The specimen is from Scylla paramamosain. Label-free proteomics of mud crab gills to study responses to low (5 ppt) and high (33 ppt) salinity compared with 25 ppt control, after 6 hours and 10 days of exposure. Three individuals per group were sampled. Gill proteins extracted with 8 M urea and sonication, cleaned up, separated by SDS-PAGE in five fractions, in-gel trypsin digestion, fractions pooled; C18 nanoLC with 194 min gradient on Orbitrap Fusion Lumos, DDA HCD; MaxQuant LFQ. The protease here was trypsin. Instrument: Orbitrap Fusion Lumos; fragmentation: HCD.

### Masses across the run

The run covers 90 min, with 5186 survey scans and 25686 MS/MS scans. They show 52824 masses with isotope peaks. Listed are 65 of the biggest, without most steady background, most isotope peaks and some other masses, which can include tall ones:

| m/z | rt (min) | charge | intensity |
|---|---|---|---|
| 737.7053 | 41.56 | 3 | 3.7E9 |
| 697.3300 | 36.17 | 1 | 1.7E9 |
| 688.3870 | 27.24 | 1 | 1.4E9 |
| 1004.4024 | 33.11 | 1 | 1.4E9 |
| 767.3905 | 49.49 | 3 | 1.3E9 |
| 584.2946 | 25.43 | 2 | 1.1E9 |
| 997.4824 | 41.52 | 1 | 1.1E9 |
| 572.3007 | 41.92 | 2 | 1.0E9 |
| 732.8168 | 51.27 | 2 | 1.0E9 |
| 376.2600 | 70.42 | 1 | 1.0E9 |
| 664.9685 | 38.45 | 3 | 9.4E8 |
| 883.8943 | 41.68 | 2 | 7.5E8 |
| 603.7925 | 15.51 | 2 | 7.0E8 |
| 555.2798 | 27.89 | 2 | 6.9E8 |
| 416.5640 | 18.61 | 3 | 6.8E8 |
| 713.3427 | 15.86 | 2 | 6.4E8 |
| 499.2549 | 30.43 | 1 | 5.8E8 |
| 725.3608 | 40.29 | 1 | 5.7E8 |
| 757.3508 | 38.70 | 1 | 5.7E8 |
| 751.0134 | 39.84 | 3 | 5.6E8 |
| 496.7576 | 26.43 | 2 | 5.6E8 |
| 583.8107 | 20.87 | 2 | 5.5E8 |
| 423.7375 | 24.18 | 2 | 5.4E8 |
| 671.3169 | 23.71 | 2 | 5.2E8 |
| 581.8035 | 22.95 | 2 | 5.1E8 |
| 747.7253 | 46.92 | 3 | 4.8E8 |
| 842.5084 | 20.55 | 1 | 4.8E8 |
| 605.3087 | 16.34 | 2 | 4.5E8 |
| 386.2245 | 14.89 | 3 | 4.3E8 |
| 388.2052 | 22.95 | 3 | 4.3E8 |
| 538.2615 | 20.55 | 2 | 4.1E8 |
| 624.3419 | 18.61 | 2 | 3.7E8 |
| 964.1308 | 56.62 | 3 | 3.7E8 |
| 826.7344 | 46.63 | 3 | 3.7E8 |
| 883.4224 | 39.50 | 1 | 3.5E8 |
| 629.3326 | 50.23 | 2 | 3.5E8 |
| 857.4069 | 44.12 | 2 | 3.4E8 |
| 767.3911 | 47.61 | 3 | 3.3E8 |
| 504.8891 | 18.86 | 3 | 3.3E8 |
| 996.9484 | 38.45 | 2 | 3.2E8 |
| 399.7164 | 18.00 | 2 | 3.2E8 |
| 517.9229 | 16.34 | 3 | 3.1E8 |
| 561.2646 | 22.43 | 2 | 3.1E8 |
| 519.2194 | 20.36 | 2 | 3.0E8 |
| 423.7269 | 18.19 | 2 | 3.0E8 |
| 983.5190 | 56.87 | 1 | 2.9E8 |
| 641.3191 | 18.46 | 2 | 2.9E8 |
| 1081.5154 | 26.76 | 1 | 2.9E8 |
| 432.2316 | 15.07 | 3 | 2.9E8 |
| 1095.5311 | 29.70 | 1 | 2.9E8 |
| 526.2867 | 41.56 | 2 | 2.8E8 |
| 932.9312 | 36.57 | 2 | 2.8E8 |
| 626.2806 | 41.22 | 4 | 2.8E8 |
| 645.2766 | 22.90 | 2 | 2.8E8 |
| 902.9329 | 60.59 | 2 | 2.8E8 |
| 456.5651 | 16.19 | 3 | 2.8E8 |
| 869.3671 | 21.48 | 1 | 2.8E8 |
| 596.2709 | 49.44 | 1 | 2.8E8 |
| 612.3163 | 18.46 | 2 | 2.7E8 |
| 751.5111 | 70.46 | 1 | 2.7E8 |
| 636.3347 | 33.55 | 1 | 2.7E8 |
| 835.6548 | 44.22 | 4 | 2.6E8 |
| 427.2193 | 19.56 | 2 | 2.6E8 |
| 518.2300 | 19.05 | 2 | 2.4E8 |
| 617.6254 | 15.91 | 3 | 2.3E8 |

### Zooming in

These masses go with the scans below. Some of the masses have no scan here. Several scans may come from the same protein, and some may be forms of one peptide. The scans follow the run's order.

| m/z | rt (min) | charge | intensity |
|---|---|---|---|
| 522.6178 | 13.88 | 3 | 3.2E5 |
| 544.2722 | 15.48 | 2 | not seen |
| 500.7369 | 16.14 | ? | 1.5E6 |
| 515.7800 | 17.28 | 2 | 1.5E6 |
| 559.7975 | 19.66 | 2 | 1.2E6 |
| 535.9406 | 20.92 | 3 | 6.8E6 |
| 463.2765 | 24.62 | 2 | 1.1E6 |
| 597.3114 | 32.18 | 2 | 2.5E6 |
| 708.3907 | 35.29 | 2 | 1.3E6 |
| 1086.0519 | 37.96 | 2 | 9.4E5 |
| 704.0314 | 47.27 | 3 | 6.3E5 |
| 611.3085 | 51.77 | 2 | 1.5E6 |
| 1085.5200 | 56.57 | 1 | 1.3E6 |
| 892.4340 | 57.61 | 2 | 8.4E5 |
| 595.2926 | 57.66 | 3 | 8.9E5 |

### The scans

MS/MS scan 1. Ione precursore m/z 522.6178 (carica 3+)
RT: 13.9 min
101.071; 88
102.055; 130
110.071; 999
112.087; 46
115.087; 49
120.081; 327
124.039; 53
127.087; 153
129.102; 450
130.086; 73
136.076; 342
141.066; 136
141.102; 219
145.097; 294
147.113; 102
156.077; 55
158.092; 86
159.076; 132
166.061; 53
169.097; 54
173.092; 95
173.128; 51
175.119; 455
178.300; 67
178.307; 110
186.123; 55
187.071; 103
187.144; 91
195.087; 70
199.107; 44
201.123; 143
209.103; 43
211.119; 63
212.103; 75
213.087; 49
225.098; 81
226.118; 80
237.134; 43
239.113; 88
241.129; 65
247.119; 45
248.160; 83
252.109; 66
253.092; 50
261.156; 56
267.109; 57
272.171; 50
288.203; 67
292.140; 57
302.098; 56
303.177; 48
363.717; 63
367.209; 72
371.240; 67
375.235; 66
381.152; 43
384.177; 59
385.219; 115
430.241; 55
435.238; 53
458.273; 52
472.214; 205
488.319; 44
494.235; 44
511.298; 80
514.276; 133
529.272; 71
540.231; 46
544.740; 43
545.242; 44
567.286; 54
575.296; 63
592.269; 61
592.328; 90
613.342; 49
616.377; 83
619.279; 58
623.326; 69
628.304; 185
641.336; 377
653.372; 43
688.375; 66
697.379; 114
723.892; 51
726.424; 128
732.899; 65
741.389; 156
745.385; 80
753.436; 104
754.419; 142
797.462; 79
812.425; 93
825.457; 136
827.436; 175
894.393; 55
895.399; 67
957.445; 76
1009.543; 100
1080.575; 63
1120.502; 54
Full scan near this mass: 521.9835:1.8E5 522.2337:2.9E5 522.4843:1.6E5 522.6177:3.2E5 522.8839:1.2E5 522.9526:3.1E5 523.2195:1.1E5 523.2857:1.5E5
Annotated peaks: 147.11 is y1 +K, 248.16 is y2 +T, 385.22 is y3 +H, 628.30 is y5 +NE, 741.39 is y6 +I, 812.43 is y7 +A, 697.38 is y12++, 732.90 is y13++ +A, 173.09 is b2 +TA, 430.24 is b4 +TR, 641.34 is b6 +PN, 754.42 is b7 +L, 825.46 is b8 +A, 129.10 is y1-H2O, 130.09 is y1-NH3, 367.21 is y3-H2O, 688.38 is y12-H2O++, 723.89 is y13-H2O++, 623.33 is b6-H2O, 145.10 is a2, 613.34 is a6, 726.42 is a7, 797.46 is a8, 381.15 is int NEH, 494.24 is int INEH, 102.06 is immonium E, 110.07 is immonium H, 112.09 is immonium R-NH3
Ranked matches:
1. TATRPNLAINEHTK, confident
From: CoA-binding domain-containing protein (O3P69_001919, A0AAW0V0A2)

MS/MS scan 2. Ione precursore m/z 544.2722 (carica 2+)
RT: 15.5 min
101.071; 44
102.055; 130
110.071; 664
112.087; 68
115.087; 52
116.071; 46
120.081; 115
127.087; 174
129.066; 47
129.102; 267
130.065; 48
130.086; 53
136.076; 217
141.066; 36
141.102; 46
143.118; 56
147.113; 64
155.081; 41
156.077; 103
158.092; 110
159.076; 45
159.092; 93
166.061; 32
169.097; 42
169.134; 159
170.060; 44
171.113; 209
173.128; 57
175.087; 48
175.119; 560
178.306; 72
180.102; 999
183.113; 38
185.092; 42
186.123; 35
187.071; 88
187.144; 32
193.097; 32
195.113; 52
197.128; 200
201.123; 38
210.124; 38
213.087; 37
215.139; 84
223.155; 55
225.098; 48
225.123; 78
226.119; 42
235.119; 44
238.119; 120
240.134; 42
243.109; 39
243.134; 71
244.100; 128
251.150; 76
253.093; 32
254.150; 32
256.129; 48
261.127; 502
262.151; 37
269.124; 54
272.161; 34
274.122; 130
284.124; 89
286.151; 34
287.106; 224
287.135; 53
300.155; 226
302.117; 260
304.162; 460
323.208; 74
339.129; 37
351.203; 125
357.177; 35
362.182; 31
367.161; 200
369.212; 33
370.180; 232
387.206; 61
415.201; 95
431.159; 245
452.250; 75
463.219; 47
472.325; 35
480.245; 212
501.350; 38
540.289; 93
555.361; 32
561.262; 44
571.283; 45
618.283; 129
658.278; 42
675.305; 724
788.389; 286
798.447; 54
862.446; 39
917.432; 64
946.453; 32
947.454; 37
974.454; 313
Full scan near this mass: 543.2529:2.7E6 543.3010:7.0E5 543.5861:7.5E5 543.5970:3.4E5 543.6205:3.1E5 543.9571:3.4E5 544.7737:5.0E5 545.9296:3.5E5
Annotated peaks: 175.12 is y1 +R, 304.16 is y2 +E, 561.26 is y5 +GAE, 618.28 is y6 +G, 675.31 is y7 +G, 788.39 is y8 +I, 917.43 is y9 +E, 974.45 is y10 +G, 171.11 is b2 +IG, 300.16 is b3 +E, 158.09 is y1-NH3, 286.15 is y2-H2O, 287.14 is y2-NH3, 658.28 is y7-NH3, 452.25 is b5-H2O, 143.12 is a2, 272.16 is a3, 243.11 is int GGGA, 357.18 is int GEIG, 102.06 is immonium E, 112.09 is immonium R-NH3
Ranked matches:
1. IGEIGGGAEER, confident
From: CoA-binding domain-containing protein (O3P69_001919, A0AAW0V0A2)

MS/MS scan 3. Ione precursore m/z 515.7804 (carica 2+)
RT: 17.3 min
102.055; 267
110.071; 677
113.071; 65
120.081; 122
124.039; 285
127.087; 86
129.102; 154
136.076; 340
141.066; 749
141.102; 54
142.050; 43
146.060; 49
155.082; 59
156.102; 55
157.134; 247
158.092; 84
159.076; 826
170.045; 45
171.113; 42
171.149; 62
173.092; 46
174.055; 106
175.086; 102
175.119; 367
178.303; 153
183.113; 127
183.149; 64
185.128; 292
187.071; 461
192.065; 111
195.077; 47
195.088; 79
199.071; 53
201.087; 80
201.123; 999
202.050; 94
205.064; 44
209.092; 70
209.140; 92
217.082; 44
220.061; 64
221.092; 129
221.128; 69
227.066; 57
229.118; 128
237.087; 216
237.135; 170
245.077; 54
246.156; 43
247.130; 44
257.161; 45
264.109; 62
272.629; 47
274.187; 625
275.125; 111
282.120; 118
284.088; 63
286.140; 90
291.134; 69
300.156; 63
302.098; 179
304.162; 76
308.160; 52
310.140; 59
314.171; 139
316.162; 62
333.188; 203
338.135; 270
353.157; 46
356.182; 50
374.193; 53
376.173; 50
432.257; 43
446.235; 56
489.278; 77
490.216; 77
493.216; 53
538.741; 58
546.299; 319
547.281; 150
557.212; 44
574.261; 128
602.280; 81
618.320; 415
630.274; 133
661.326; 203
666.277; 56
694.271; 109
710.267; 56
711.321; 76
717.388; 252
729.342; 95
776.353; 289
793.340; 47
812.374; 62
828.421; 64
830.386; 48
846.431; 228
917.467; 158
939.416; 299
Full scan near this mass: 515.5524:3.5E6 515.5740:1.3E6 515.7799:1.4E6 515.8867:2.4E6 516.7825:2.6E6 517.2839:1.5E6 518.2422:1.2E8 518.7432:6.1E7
Annotated peaks: 175.12 is y1 +R, 274.19 is y2 +V, 446.24 is y4 +GD, 547.28 is y5 +T, 618.32 is y6 +A, 717.39 is y7 +V, 846.43 is y8 +E, 917.47 is y9 +A, 185.13 is b2 +LA, 314.17 is b3 +E, 158.09 is y1-NH3, 257.16 is y2-NH3, 828.42 is y8-H2O, 157.13 is a2, 300.16 is int AEV, 102.06 is immonium E
Ranked matches:
1. LAEVATGDVR, confident
From: 14-3-3 protein zeta (H9C3G6)

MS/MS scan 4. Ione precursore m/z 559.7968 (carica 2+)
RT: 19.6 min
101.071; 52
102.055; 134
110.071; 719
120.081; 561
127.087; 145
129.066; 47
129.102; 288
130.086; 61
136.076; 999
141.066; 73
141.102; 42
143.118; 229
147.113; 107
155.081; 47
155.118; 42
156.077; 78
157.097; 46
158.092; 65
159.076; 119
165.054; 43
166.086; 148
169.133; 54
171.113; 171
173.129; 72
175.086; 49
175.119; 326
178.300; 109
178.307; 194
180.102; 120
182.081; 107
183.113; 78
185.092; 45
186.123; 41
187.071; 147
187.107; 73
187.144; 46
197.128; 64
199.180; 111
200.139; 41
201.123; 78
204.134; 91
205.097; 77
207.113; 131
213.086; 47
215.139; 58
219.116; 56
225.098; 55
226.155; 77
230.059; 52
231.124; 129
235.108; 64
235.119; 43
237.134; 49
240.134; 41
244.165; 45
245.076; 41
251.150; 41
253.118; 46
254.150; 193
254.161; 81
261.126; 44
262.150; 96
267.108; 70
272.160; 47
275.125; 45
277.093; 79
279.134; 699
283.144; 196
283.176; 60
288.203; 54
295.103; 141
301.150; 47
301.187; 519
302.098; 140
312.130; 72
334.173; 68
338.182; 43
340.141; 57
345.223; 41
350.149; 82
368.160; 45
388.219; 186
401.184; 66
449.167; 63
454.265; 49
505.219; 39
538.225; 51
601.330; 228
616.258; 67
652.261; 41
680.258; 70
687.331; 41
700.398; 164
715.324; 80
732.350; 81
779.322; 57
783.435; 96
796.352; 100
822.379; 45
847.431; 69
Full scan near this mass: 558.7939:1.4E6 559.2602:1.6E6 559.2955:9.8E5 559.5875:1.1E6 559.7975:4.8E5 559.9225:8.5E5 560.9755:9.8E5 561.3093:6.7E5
Annotated peaks: 147.11 is y1 +K, 204.13 is y2 +G, 301.19 is y3 +P, 388.22 is y4 +S, 601.33 is y7 +GGV, 700.40 is y8 +V, 847.43 is y9 +M[+15.9949], 159.08 is b2 +GT, 272.16 is b3 +L, 129.10 is y1-H2O, 130.09 is y1-NH3, 186.12 is y2-H2O, 187.11 is y2-NH3, 283.18 is y3-H2O, 783.44 is y9-CH4SO, 141.07 is b2-H2O, 254.15 is b3-H2O, 401.18 is b4-H2O, 454.27 is b5-CH4SO, 244.17 is a3
Ranked matches:
1. GTLM[+15.9949]VGGVSPGK, confident
From: CoA-binding domain-containing protein (O3P69_001919, A0AAW0V0A2)

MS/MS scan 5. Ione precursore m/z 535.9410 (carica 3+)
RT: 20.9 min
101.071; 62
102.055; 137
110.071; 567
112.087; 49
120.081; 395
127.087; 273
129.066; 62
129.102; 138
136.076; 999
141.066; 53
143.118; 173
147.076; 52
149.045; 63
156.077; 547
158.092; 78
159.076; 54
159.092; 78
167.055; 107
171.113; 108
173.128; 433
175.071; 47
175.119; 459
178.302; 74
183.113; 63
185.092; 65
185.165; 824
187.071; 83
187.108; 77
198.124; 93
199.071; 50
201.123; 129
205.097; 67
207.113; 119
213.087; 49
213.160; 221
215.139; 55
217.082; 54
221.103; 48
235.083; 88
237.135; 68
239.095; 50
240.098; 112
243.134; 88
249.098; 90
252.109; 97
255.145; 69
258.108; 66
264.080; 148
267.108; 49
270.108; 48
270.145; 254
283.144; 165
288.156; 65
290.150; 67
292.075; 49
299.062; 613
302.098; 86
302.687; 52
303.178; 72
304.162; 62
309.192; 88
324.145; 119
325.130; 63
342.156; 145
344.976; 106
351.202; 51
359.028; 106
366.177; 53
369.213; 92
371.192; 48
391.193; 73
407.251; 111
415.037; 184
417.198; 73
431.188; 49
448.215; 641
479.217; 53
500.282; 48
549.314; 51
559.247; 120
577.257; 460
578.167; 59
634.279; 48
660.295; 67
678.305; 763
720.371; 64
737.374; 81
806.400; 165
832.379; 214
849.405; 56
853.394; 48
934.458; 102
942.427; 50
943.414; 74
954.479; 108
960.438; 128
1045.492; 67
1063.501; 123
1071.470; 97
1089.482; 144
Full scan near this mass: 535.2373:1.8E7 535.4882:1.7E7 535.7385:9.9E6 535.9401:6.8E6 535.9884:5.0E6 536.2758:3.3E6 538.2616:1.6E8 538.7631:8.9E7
Annotated peaks: no ion series assigned
Ranked matches: no confident match

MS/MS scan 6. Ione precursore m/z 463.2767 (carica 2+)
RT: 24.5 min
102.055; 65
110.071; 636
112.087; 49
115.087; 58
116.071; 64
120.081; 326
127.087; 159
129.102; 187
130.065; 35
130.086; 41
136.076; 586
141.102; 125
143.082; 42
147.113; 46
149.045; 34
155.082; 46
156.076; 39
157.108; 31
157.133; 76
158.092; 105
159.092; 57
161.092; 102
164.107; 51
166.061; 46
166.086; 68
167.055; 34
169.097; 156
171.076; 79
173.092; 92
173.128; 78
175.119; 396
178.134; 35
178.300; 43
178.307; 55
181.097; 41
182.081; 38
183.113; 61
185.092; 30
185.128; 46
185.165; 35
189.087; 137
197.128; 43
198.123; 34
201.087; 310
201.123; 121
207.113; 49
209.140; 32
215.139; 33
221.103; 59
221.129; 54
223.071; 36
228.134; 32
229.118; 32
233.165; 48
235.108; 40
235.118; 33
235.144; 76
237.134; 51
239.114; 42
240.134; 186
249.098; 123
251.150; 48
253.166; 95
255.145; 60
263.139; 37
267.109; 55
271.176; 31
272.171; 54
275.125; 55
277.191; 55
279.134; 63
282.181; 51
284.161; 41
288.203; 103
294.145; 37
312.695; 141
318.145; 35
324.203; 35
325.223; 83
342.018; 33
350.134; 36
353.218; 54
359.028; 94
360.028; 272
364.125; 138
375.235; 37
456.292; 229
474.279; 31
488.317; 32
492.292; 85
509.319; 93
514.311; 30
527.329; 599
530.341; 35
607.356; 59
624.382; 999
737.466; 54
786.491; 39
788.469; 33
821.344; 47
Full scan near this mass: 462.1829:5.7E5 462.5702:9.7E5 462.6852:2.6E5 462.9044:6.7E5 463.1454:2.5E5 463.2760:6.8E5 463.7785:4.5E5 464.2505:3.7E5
Annotated peaks: 116.07 is y1 +P, 272.17 is y2 +R, 456.29 is y4 +AI, 527.33 is y5 +A, 624.38 is y6 +P, 312.70 is y6++, 737.47 is y7 +I, 189.09 is b2 +TS, 255.15 is y2-NH3, 607.36 is y6-NH3, 171.08 is b2-H2O, 284.16 is b3-H2O, 161.09 is a2, 240.13 is int PAA, 282.18 is int IPA, 353.22 is int IPAA, 509.32 is int PAAIR, 112.09 is immonium R-NH3
Ranked matches:
1. TSIPAAIRP, confident
From: CLIC N-terminal domain-containing protein (O3P69_008440, A0AAW0SLK4)

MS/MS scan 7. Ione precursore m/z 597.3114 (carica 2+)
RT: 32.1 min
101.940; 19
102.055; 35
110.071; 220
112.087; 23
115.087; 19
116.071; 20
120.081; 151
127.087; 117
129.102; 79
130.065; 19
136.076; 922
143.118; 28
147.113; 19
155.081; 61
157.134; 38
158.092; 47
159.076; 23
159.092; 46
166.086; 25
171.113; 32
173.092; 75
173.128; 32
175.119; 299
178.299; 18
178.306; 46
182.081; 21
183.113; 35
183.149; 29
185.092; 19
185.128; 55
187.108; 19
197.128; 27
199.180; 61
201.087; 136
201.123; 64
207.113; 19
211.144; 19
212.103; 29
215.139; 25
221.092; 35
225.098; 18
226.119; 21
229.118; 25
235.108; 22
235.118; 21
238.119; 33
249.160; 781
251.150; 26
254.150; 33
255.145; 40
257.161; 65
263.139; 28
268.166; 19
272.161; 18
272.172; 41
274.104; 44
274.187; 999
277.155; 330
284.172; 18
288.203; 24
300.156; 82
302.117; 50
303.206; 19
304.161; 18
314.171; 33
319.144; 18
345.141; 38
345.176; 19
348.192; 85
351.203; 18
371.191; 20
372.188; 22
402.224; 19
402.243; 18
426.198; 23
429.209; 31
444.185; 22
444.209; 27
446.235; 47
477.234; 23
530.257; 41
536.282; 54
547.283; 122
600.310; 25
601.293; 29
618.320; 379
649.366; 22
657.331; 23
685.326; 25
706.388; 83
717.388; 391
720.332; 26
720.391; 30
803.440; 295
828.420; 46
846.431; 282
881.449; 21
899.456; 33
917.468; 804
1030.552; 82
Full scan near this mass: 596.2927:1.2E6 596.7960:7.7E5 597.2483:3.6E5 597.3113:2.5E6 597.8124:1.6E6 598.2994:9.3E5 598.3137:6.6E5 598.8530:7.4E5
Compared with scan 3, the neutral mass is about 163.06 Da heavier. Shared peaks include that scan's y1, y2, y4, y5, y6, y7, y8 and y9. Moved by the same mass: that scan's b2 to 348.19 (b3 here), b3 to 477.23 (b4 here).
Annotated peaks: 175.12 is y1 +R, 274.19 is y2 +V, 446.24 is y4 +GD, 547.28 is y5 +T, 618.32 is y6 +A, 717.39 is y7 +V, 846.43 is y8 +E, 917.47 is y9 +A, 1030.55 is y10 +L, 277.16 is b2 +YL, 348.19 is b3 +A, 477.23 is b4 +E, 158.09 is y1-NH3, 257.16 is y2-NH3, 372.19 is y3-NH3, 429.21 is y4-NH3, 530.26 is y5-NH3, 600.31 is y6-H2O, 601.29 is y6-NH3, 828.42 is y8-H2O, 899.46 is y9-H2O, 249.16 is a2, 143.12 is int VA-CO, 155.08 is int AT-H2O, 157.13 is int LA-CO, 159.08 is int TG, 171.11 is int VA, 173.09 is int AT, 185.13 is int LA, 201.09 is int AE, 201.12 is int EV-CO, 229.12 is int EV, 254.15 is int VAT-H2O, 272.16 is int VAT, 274.10 is int TGD, 300.16 is int AEV, 314.17 is int LAE, 345.14 is int ATGD, 371.19 is int AEVA, 102.06 is immonium E, 112.09 is immonium R-NH3, 136.08 is immonium Y
Ranked matches:
1. YLAEVATGDVR, confident
From: 14-3-3 protein zeta (H9C3G6)

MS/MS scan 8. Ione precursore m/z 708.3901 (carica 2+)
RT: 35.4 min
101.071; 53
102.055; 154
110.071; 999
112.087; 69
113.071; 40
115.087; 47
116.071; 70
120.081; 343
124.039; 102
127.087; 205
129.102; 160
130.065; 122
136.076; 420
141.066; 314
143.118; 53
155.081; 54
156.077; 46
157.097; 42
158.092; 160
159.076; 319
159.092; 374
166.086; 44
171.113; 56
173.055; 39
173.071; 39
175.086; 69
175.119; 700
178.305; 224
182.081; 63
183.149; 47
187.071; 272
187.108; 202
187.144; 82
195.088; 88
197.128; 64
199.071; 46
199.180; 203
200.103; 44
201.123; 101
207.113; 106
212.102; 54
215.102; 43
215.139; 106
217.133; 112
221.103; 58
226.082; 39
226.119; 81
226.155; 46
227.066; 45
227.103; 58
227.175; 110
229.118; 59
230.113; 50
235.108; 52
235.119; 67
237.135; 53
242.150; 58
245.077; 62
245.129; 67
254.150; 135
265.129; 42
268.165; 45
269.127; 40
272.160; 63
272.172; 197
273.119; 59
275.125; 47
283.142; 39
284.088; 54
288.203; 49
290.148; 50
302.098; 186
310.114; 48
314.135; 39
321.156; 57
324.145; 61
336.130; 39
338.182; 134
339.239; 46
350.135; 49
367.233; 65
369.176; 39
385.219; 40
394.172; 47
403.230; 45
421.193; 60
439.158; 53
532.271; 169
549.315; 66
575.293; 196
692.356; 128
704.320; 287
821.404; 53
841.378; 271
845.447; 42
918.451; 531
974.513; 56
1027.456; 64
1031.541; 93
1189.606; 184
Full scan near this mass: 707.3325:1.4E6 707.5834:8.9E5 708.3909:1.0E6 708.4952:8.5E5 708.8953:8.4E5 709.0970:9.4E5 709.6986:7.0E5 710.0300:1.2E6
Annotated peaks: 175.12 is y1 +R, 692.36 is y6, 821.40 is y7 +E, 918.45 is y8 +P, 1031.54 is y9 +L, 1189.61 is y11 +GT, 227.18 is b2 +IL, 158.09 is y1-NH3, 367.23 is b4-H2O, 199.18 is a2, 102.06 is immonium E, 112.09 is immonium R-NH3
Ranked matches:
1. ILGTLPESTSLER, probable
From: Ubiquitin carboxyl-terminal hydrolase 7 (O3P69_011896, A0AAW0SB17)

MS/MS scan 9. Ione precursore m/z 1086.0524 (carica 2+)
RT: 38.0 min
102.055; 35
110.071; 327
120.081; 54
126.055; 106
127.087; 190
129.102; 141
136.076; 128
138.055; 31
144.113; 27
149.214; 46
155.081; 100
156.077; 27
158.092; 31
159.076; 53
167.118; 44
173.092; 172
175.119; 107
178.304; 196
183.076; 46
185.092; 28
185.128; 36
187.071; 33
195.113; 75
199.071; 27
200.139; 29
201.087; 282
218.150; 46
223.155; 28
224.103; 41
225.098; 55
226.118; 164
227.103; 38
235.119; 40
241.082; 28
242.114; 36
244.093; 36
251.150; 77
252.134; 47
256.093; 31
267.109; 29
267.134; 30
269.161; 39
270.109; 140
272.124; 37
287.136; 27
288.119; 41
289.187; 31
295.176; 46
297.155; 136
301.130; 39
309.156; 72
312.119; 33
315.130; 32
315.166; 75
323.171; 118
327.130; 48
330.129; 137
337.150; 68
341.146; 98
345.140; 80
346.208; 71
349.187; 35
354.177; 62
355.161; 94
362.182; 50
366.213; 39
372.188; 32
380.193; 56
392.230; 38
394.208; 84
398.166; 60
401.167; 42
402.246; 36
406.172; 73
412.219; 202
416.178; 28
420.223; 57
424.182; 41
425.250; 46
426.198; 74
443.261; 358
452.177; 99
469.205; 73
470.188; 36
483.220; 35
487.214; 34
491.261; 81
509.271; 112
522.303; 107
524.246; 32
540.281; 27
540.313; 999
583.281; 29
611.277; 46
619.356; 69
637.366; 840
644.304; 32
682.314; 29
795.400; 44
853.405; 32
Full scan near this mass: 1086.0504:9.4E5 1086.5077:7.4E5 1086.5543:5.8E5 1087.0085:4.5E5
Annotated peaks: 218.15 is y2 +AK, 289.19 is y3 +A, 346.21 is y4 +G, 443.26 is y5 +P, 540.31 is y6 +P, 637.37 is y7 +P, 201.09 is b2 +EA, 372.19 is b3 +K[+43.0058], 487.21 is b4 +D, 129.10 is y1-H2O, 200.14 is y2-H2O, 183.08 is b2-H2O, 354.18 is b3-H2O, 355.16 is b3-NH3, 469.21 is b4-H2O, 470.19 is b4-NH3, 102.06 is a1, 173.09 is a2, 226.12 is int PGA, 244.09 is int GAD, 252.13 is int PPG, 270.11 is int DAT-H2O, 288.12 is int DAT, 297.16 is int PGAA, 315.13 is int GADA, 323.17 is int PPGA, 345.14 is int DATG, 349.19 is int PPPG, 394.21 is int PPGAA, 420.22 is int PPPGA, 491.26 is int PPPGAA, 136.08 is immonium Y
Ranked matches:
1. EAK[+43.0058]DATGADASVIYVPPPGAAK, possible
From: CoA-binding domain-containing protein (O3P69_001919, A0AAW0V0A2), if the peptide is right

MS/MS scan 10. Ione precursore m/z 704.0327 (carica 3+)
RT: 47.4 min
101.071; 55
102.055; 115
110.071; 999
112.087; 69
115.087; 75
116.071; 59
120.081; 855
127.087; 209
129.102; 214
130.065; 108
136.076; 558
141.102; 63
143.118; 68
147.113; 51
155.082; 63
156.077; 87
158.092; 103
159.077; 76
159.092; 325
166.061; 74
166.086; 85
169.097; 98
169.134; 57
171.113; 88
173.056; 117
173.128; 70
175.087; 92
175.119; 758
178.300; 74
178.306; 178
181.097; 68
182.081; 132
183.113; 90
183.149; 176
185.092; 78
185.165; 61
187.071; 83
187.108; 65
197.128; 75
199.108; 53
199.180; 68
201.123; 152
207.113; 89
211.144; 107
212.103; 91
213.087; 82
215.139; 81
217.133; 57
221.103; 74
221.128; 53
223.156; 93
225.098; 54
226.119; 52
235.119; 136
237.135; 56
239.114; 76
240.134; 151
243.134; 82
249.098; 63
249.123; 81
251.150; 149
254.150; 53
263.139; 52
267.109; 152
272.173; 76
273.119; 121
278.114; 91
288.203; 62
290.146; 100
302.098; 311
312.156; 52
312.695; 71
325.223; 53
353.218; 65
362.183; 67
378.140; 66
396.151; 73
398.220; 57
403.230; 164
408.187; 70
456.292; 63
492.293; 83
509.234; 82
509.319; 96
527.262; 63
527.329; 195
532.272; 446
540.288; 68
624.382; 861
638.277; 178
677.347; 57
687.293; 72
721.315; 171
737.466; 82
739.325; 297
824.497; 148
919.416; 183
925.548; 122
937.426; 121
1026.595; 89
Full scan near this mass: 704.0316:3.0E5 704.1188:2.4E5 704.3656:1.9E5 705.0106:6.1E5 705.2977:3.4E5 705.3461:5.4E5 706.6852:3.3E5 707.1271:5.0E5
Compared with scan 6, this peptide measures about 1184.54 Da heavier. The peaks in common include scan 6's y1, y2, y4, y5, y6, y6++ and y7.
Annotated peaks: 116.07 is y1 +P, 272.17 is y2 +R, 456.29 is y4 +AI, 527.33 is y5 +A, 624.38 is y6 +P, 312.70 is y6++, 737.47 is y7 +I, 824.50 is y8 +S, 925.55 is y9 +T, 1026.60 is y10 +T, 267.11 is b2 +HE, 396.15 is b3 +E, 509.23 is b4 +L, 638.28 is b5 +E, 739.33 is b6 +T, 937.43 is b8 +PT, 249.10 is b2-H2O, 378.14 is b3-H2O, 721.32 is b6-H2O, 919.42 is b8-H2O, 239.11 is a2, 240.13 is int PAA, 353.22 is int IPAA, 509.32 is int PAAIR, 102.06 is immonium E, 110.07 is immonium H, 112.09 is immonium R-NH3, 120.08 is immonium F
Ranked matches:
1. HEELETPTFTTSIPAAIRP, confident
From: CLIC N-terminal domain-containing protein (O3P69_008440, A0AAW0SLK4)

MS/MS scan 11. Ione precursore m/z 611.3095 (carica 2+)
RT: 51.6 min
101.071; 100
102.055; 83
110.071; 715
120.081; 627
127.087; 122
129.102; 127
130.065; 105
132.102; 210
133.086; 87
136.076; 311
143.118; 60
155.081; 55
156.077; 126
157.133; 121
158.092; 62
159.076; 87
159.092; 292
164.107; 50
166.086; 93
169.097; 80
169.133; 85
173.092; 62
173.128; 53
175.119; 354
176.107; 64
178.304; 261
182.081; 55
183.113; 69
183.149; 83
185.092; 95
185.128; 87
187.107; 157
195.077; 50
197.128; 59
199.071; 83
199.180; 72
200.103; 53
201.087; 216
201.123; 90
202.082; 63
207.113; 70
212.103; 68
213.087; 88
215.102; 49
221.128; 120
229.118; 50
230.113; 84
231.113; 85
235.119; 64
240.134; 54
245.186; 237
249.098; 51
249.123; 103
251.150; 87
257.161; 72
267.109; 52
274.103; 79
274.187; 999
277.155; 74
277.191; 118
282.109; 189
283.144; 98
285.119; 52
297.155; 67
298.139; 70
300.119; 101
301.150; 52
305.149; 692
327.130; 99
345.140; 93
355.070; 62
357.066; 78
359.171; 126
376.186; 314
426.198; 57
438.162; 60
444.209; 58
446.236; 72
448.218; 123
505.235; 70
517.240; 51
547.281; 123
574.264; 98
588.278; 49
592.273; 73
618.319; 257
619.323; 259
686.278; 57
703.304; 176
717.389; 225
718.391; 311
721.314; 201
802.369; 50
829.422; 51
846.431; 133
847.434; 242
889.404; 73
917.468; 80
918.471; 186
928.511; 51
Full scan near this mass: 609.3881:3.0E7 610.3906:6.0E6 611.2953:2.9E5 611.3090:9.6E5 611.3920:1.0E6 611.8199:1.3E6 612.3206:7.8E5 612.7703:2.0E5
Against scan 7, this peptide measures about 28.00 Da heavier. The peaks in common include that scan's y1, y2, y4, y5, y6, y7, y8 and y9. Shifted by that mass: scan 7's b2 to 305.15, b3 to 376.19.
Annotated peaks: 175.12 is y1 +R, 274.19 is y2 +V, 446.24 is y4 +GD, 547.28 is y5 +T, 618.32 is y6 +A, 717.39 is y7 +V, 846.43 is y8 +E, 917.47 is y9 +A, 305.15 is b2 +[+27.9949]-YL, 376.19 is b3 +A, 158.09 is y1-NH3, 257.16 is y2-NH3, 301.15 is y6-NH3++, 277.16 is a2, 212.10 is int ATG-H2O, 230.11 is int ATG, 274.10 is int TGD, 345.14 is int ATGD, 102.06 is immonium E, 136.08 is immonium Y
Ranked matches:
1. [+27.9949]-YLAEVATGDVR, probable
From: 14-3-3 protein zeta (H9C3G6)

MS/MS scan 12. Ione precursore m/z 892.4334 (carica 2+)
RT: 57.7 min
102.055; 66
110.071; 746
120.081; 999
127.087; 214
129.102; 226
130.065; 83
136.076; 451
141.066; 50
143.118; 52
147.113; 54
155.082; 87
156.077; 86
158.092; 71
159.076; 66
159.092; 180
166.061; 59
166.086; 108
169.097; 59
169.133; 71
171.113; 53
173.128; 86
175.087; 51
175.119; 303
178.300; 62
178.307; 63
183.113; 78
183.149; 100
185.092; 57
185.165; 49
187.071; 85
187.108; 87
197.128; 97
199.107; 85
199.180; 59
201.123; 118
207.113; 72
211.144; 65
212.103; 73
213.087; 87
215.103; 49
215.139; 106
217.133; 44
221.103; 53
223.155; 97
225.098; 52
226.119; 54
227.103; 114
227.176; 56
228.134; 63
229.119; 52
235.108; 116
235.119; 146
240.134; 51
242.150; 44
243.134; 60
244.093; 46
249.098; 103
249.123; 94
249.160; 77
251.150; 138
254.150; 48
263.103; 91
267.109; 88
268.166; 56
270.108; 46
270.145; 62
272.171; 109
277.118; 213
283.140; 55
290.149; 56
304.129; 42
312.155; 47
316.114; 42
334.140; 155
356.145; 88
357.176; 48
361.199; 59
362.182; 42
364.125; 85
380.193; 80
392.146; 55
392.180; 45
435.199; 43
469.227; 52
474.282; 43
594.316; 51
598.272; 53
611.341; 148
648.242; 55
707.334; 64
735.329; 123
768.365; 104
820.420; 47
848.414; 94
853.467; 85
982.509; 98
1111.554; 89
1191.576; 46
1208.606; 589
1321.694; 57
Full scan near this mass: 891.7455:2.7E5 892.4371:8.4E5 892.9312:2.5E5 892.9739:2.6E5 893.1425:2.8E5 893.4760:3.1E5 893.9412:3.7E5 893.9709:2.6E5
Annotated peaks: 175.12 is y1 +R, 361.20 is y2 +W, 474.28 is y3 +L, 611.34 is y4 +H, 853.47 is y6 +LE, 982.51 is y7 +E, 1111.55 is y8 +E, 1208.61 is y9 +P, 1321.69 is y10 +I, 187.07 is b2 +AD, 334.14 is b3 +F, 158.09 is y1-NH3, 594.32 is y4-NH3, 1191.58 is y9-NH3, 159.08 is a2, 356.15 is int PEE, 362.18 is int LEH-H2O, 380.19 is int LEH, 392.15 is int DFE, 469.23 is int EIPE, 598.27 is int PEELE, 735.33 is int PEELEH, 102.06 is immonium E, 110.07 is immonium H, 120.08 is immonium F, 159.09 is immonium W
Ranked matches:
1. ADFEIPEELEHLWR, confident
From: CLIC N-terminal domain-containing protein (O3P69_008440, A0AAW0SLK4)

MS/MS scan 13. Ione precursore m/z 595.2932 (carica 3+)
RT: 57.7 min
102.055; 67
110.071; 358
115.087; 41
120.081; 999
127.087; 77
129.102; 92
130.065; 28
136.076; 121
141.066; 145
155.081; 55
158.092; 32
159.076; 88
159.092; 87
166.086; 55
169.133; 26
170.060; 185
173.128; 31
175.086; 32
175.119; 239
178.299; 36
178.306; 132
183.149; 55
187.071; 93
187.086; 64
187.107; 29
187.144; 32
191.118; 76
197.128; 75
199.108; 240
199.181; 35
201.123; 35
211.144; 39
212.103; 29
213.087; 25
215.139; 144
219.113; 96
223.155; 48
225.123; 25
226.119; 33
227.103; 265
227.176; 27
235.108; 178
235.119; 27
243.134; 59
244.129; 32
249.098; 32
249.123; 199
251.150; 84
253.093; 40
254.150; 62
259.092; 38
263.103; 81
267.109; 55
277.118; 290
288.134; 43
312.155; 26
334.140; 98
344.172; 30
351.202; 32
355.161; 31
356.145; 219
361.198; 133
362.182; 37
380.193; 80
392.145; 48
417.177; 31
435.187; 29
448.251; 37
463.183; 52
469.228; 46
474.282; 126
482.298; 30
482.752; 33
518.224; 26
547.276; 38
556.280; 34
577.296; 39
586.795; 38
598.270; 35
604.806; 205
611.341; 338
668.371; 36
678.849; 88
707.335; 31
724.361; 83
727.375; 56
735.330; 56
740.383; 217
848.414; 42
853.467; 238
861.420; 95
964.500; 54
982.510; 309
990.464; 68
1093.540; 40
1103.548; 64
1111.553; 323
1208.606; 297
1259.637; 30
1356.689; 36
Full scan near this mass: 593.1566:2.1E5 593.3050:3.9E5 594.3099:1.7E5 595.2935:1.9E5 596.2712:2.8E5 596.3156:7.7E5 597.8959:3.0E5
Same neutral mass as scan 12, in a different charge state and at about the same time. Recurring here: scan 12's y1, y2, y3, y4, y6, y7, y8 and y9.
Annotated peaks: 175.12 is y1 +R, 361.20 is y2 +W, 474.28 is y3 +L, 611.34 is y4 +H, 740.38 is y5 +E, 853.47 is y6 +L, 982.51 is y7 +E, 1111.55 is y8 +E, 556.28 is y8++, 1208.61 is y9 +P, 604.81 is y9++, 187.07 is b2 +AD, 334.14 is b3 +F, 463.18 is b4 +E, 158.09 is y1-NH3, 344.17 is y2-NH3, 362.18 is y5-NH3++, 964.50 is y7-H2O, 482.75 is y7-H2O++, 1093.54 is y8-H2O, 547.28 is y8-H2O++, 159.08 is a2, 435.19 is a4, 183.15 is int IP-CO, 199.11 is int PE-CO, 211.14 is int IP, 215.14 is int EI-CO, 223.16 is int HL-CO, 225.12 is int EI-H2O, 227.10 is int PE, 235.11 is int DF-CO, 243.13 is int EI, 249.10 is int EH-H2O, 249.12 is int FE-CO, 251.15 is int HL, 259.09 is int EE, 263.10 is int DF, 267.11 is int EH, 277.12 is int FE, 356.15 is int PEE, 380.19 is int LEH, 392.15 is int DFE, 469.23 is int EIPE, 598.27 is int PEELE, 735.33 is int PEELEH, 102.06 is immonium E, 110.07 is immonium H, 120.08 is immonium F, 159.09 is immonium W
Ranked matches:
1. ADFEIPEELEHLWR, confident
From: CLIC N-terminal domain-containing protein (O3P69_008440, A0AAW0SLK4)

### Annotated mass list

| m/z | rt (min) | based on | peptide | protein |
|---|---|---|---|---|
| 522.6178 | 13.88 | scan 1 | TATRPNLAINEHTK | CoA-binding domain-containing protein (A0AAW0V0A2) |
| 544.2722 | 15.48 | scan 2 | IGEIGGGAEER | CoA-binding domain-containing protein (A0AAW0V0A2) |
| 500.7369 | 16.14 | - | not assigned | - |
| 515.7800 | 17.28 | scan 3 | LAEVATGDVR | 14-3-3 protein zeta (H9C3G6) |
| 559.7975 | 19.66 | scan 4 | GTLM[+15.9949]VGGVSPGK | CoA-binding domain-containing protein (A0AAW0V0A2) |
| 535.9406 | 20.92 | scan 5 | not assigned | - |
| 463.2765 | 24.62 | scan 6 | TSIPAAIRP | CLIC N-terminal domain-containing protein (A0AAW0SLK4) |
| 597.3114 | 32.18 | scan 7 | YLAEVATGDVR | 14-3-3 protein zeta (H9C3G6) |
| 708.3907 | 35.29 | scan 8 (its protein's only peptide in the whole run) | ILGTLPESTSLER | Ubiquitin carboxyl-terminal hydrolase 7 (A0AAW0SB17) (rests on one peptide) |
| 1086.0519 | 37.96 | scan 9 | EAK[+43.0058]DATGADASVIYVPPPGAAK (only a guess) | CoA-binding domain-containing protein (A0AAW0V0A2), if the peptide is right |
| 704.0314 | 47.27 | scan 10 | HEELETPTFTTSIPAAIRP | CLIC N-terminal domain-containing protein (A0AAW0SLK4) |
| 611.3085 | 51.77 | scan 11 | [+27.9949]-YLAEVATGDVR | 14-3-3 protein zeta (H9C3G6) |
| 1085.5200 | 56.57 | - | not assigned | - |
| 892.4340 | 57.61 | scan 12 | ADFEIPEELEHLWR | CLIC N-terminal domain-containing protein (A0AAW0SLK4) |
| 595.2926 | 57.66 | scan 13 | ADFEIPEELEHLWR | CLIC N-terminal domain-containing protein (A0AAW0SLK4) |

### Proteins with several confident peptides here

- Scans 1, 2 and 4: 3 peptides of CoA-binding domain-containing protein (O3P69_001919, A0AAW0V0A2). These scans cover residues 24-37, 59-70 and 235-245 of its 313 residues. Scan 9 may belong here too.
- Scans 3, 7 and 11: 2 peptides of 14-3-3 protein zeta (H9C3G6). These scans cover residues 129-139 of its 248 residues.
- Scans 6, 10, 12 and 13: 3 peptides of CLIC N-terminal domain-containing protein (O3P69_008440, A0AAW0SLK4). These scans cover residues 257-270 and 306-324 of its 324 residues.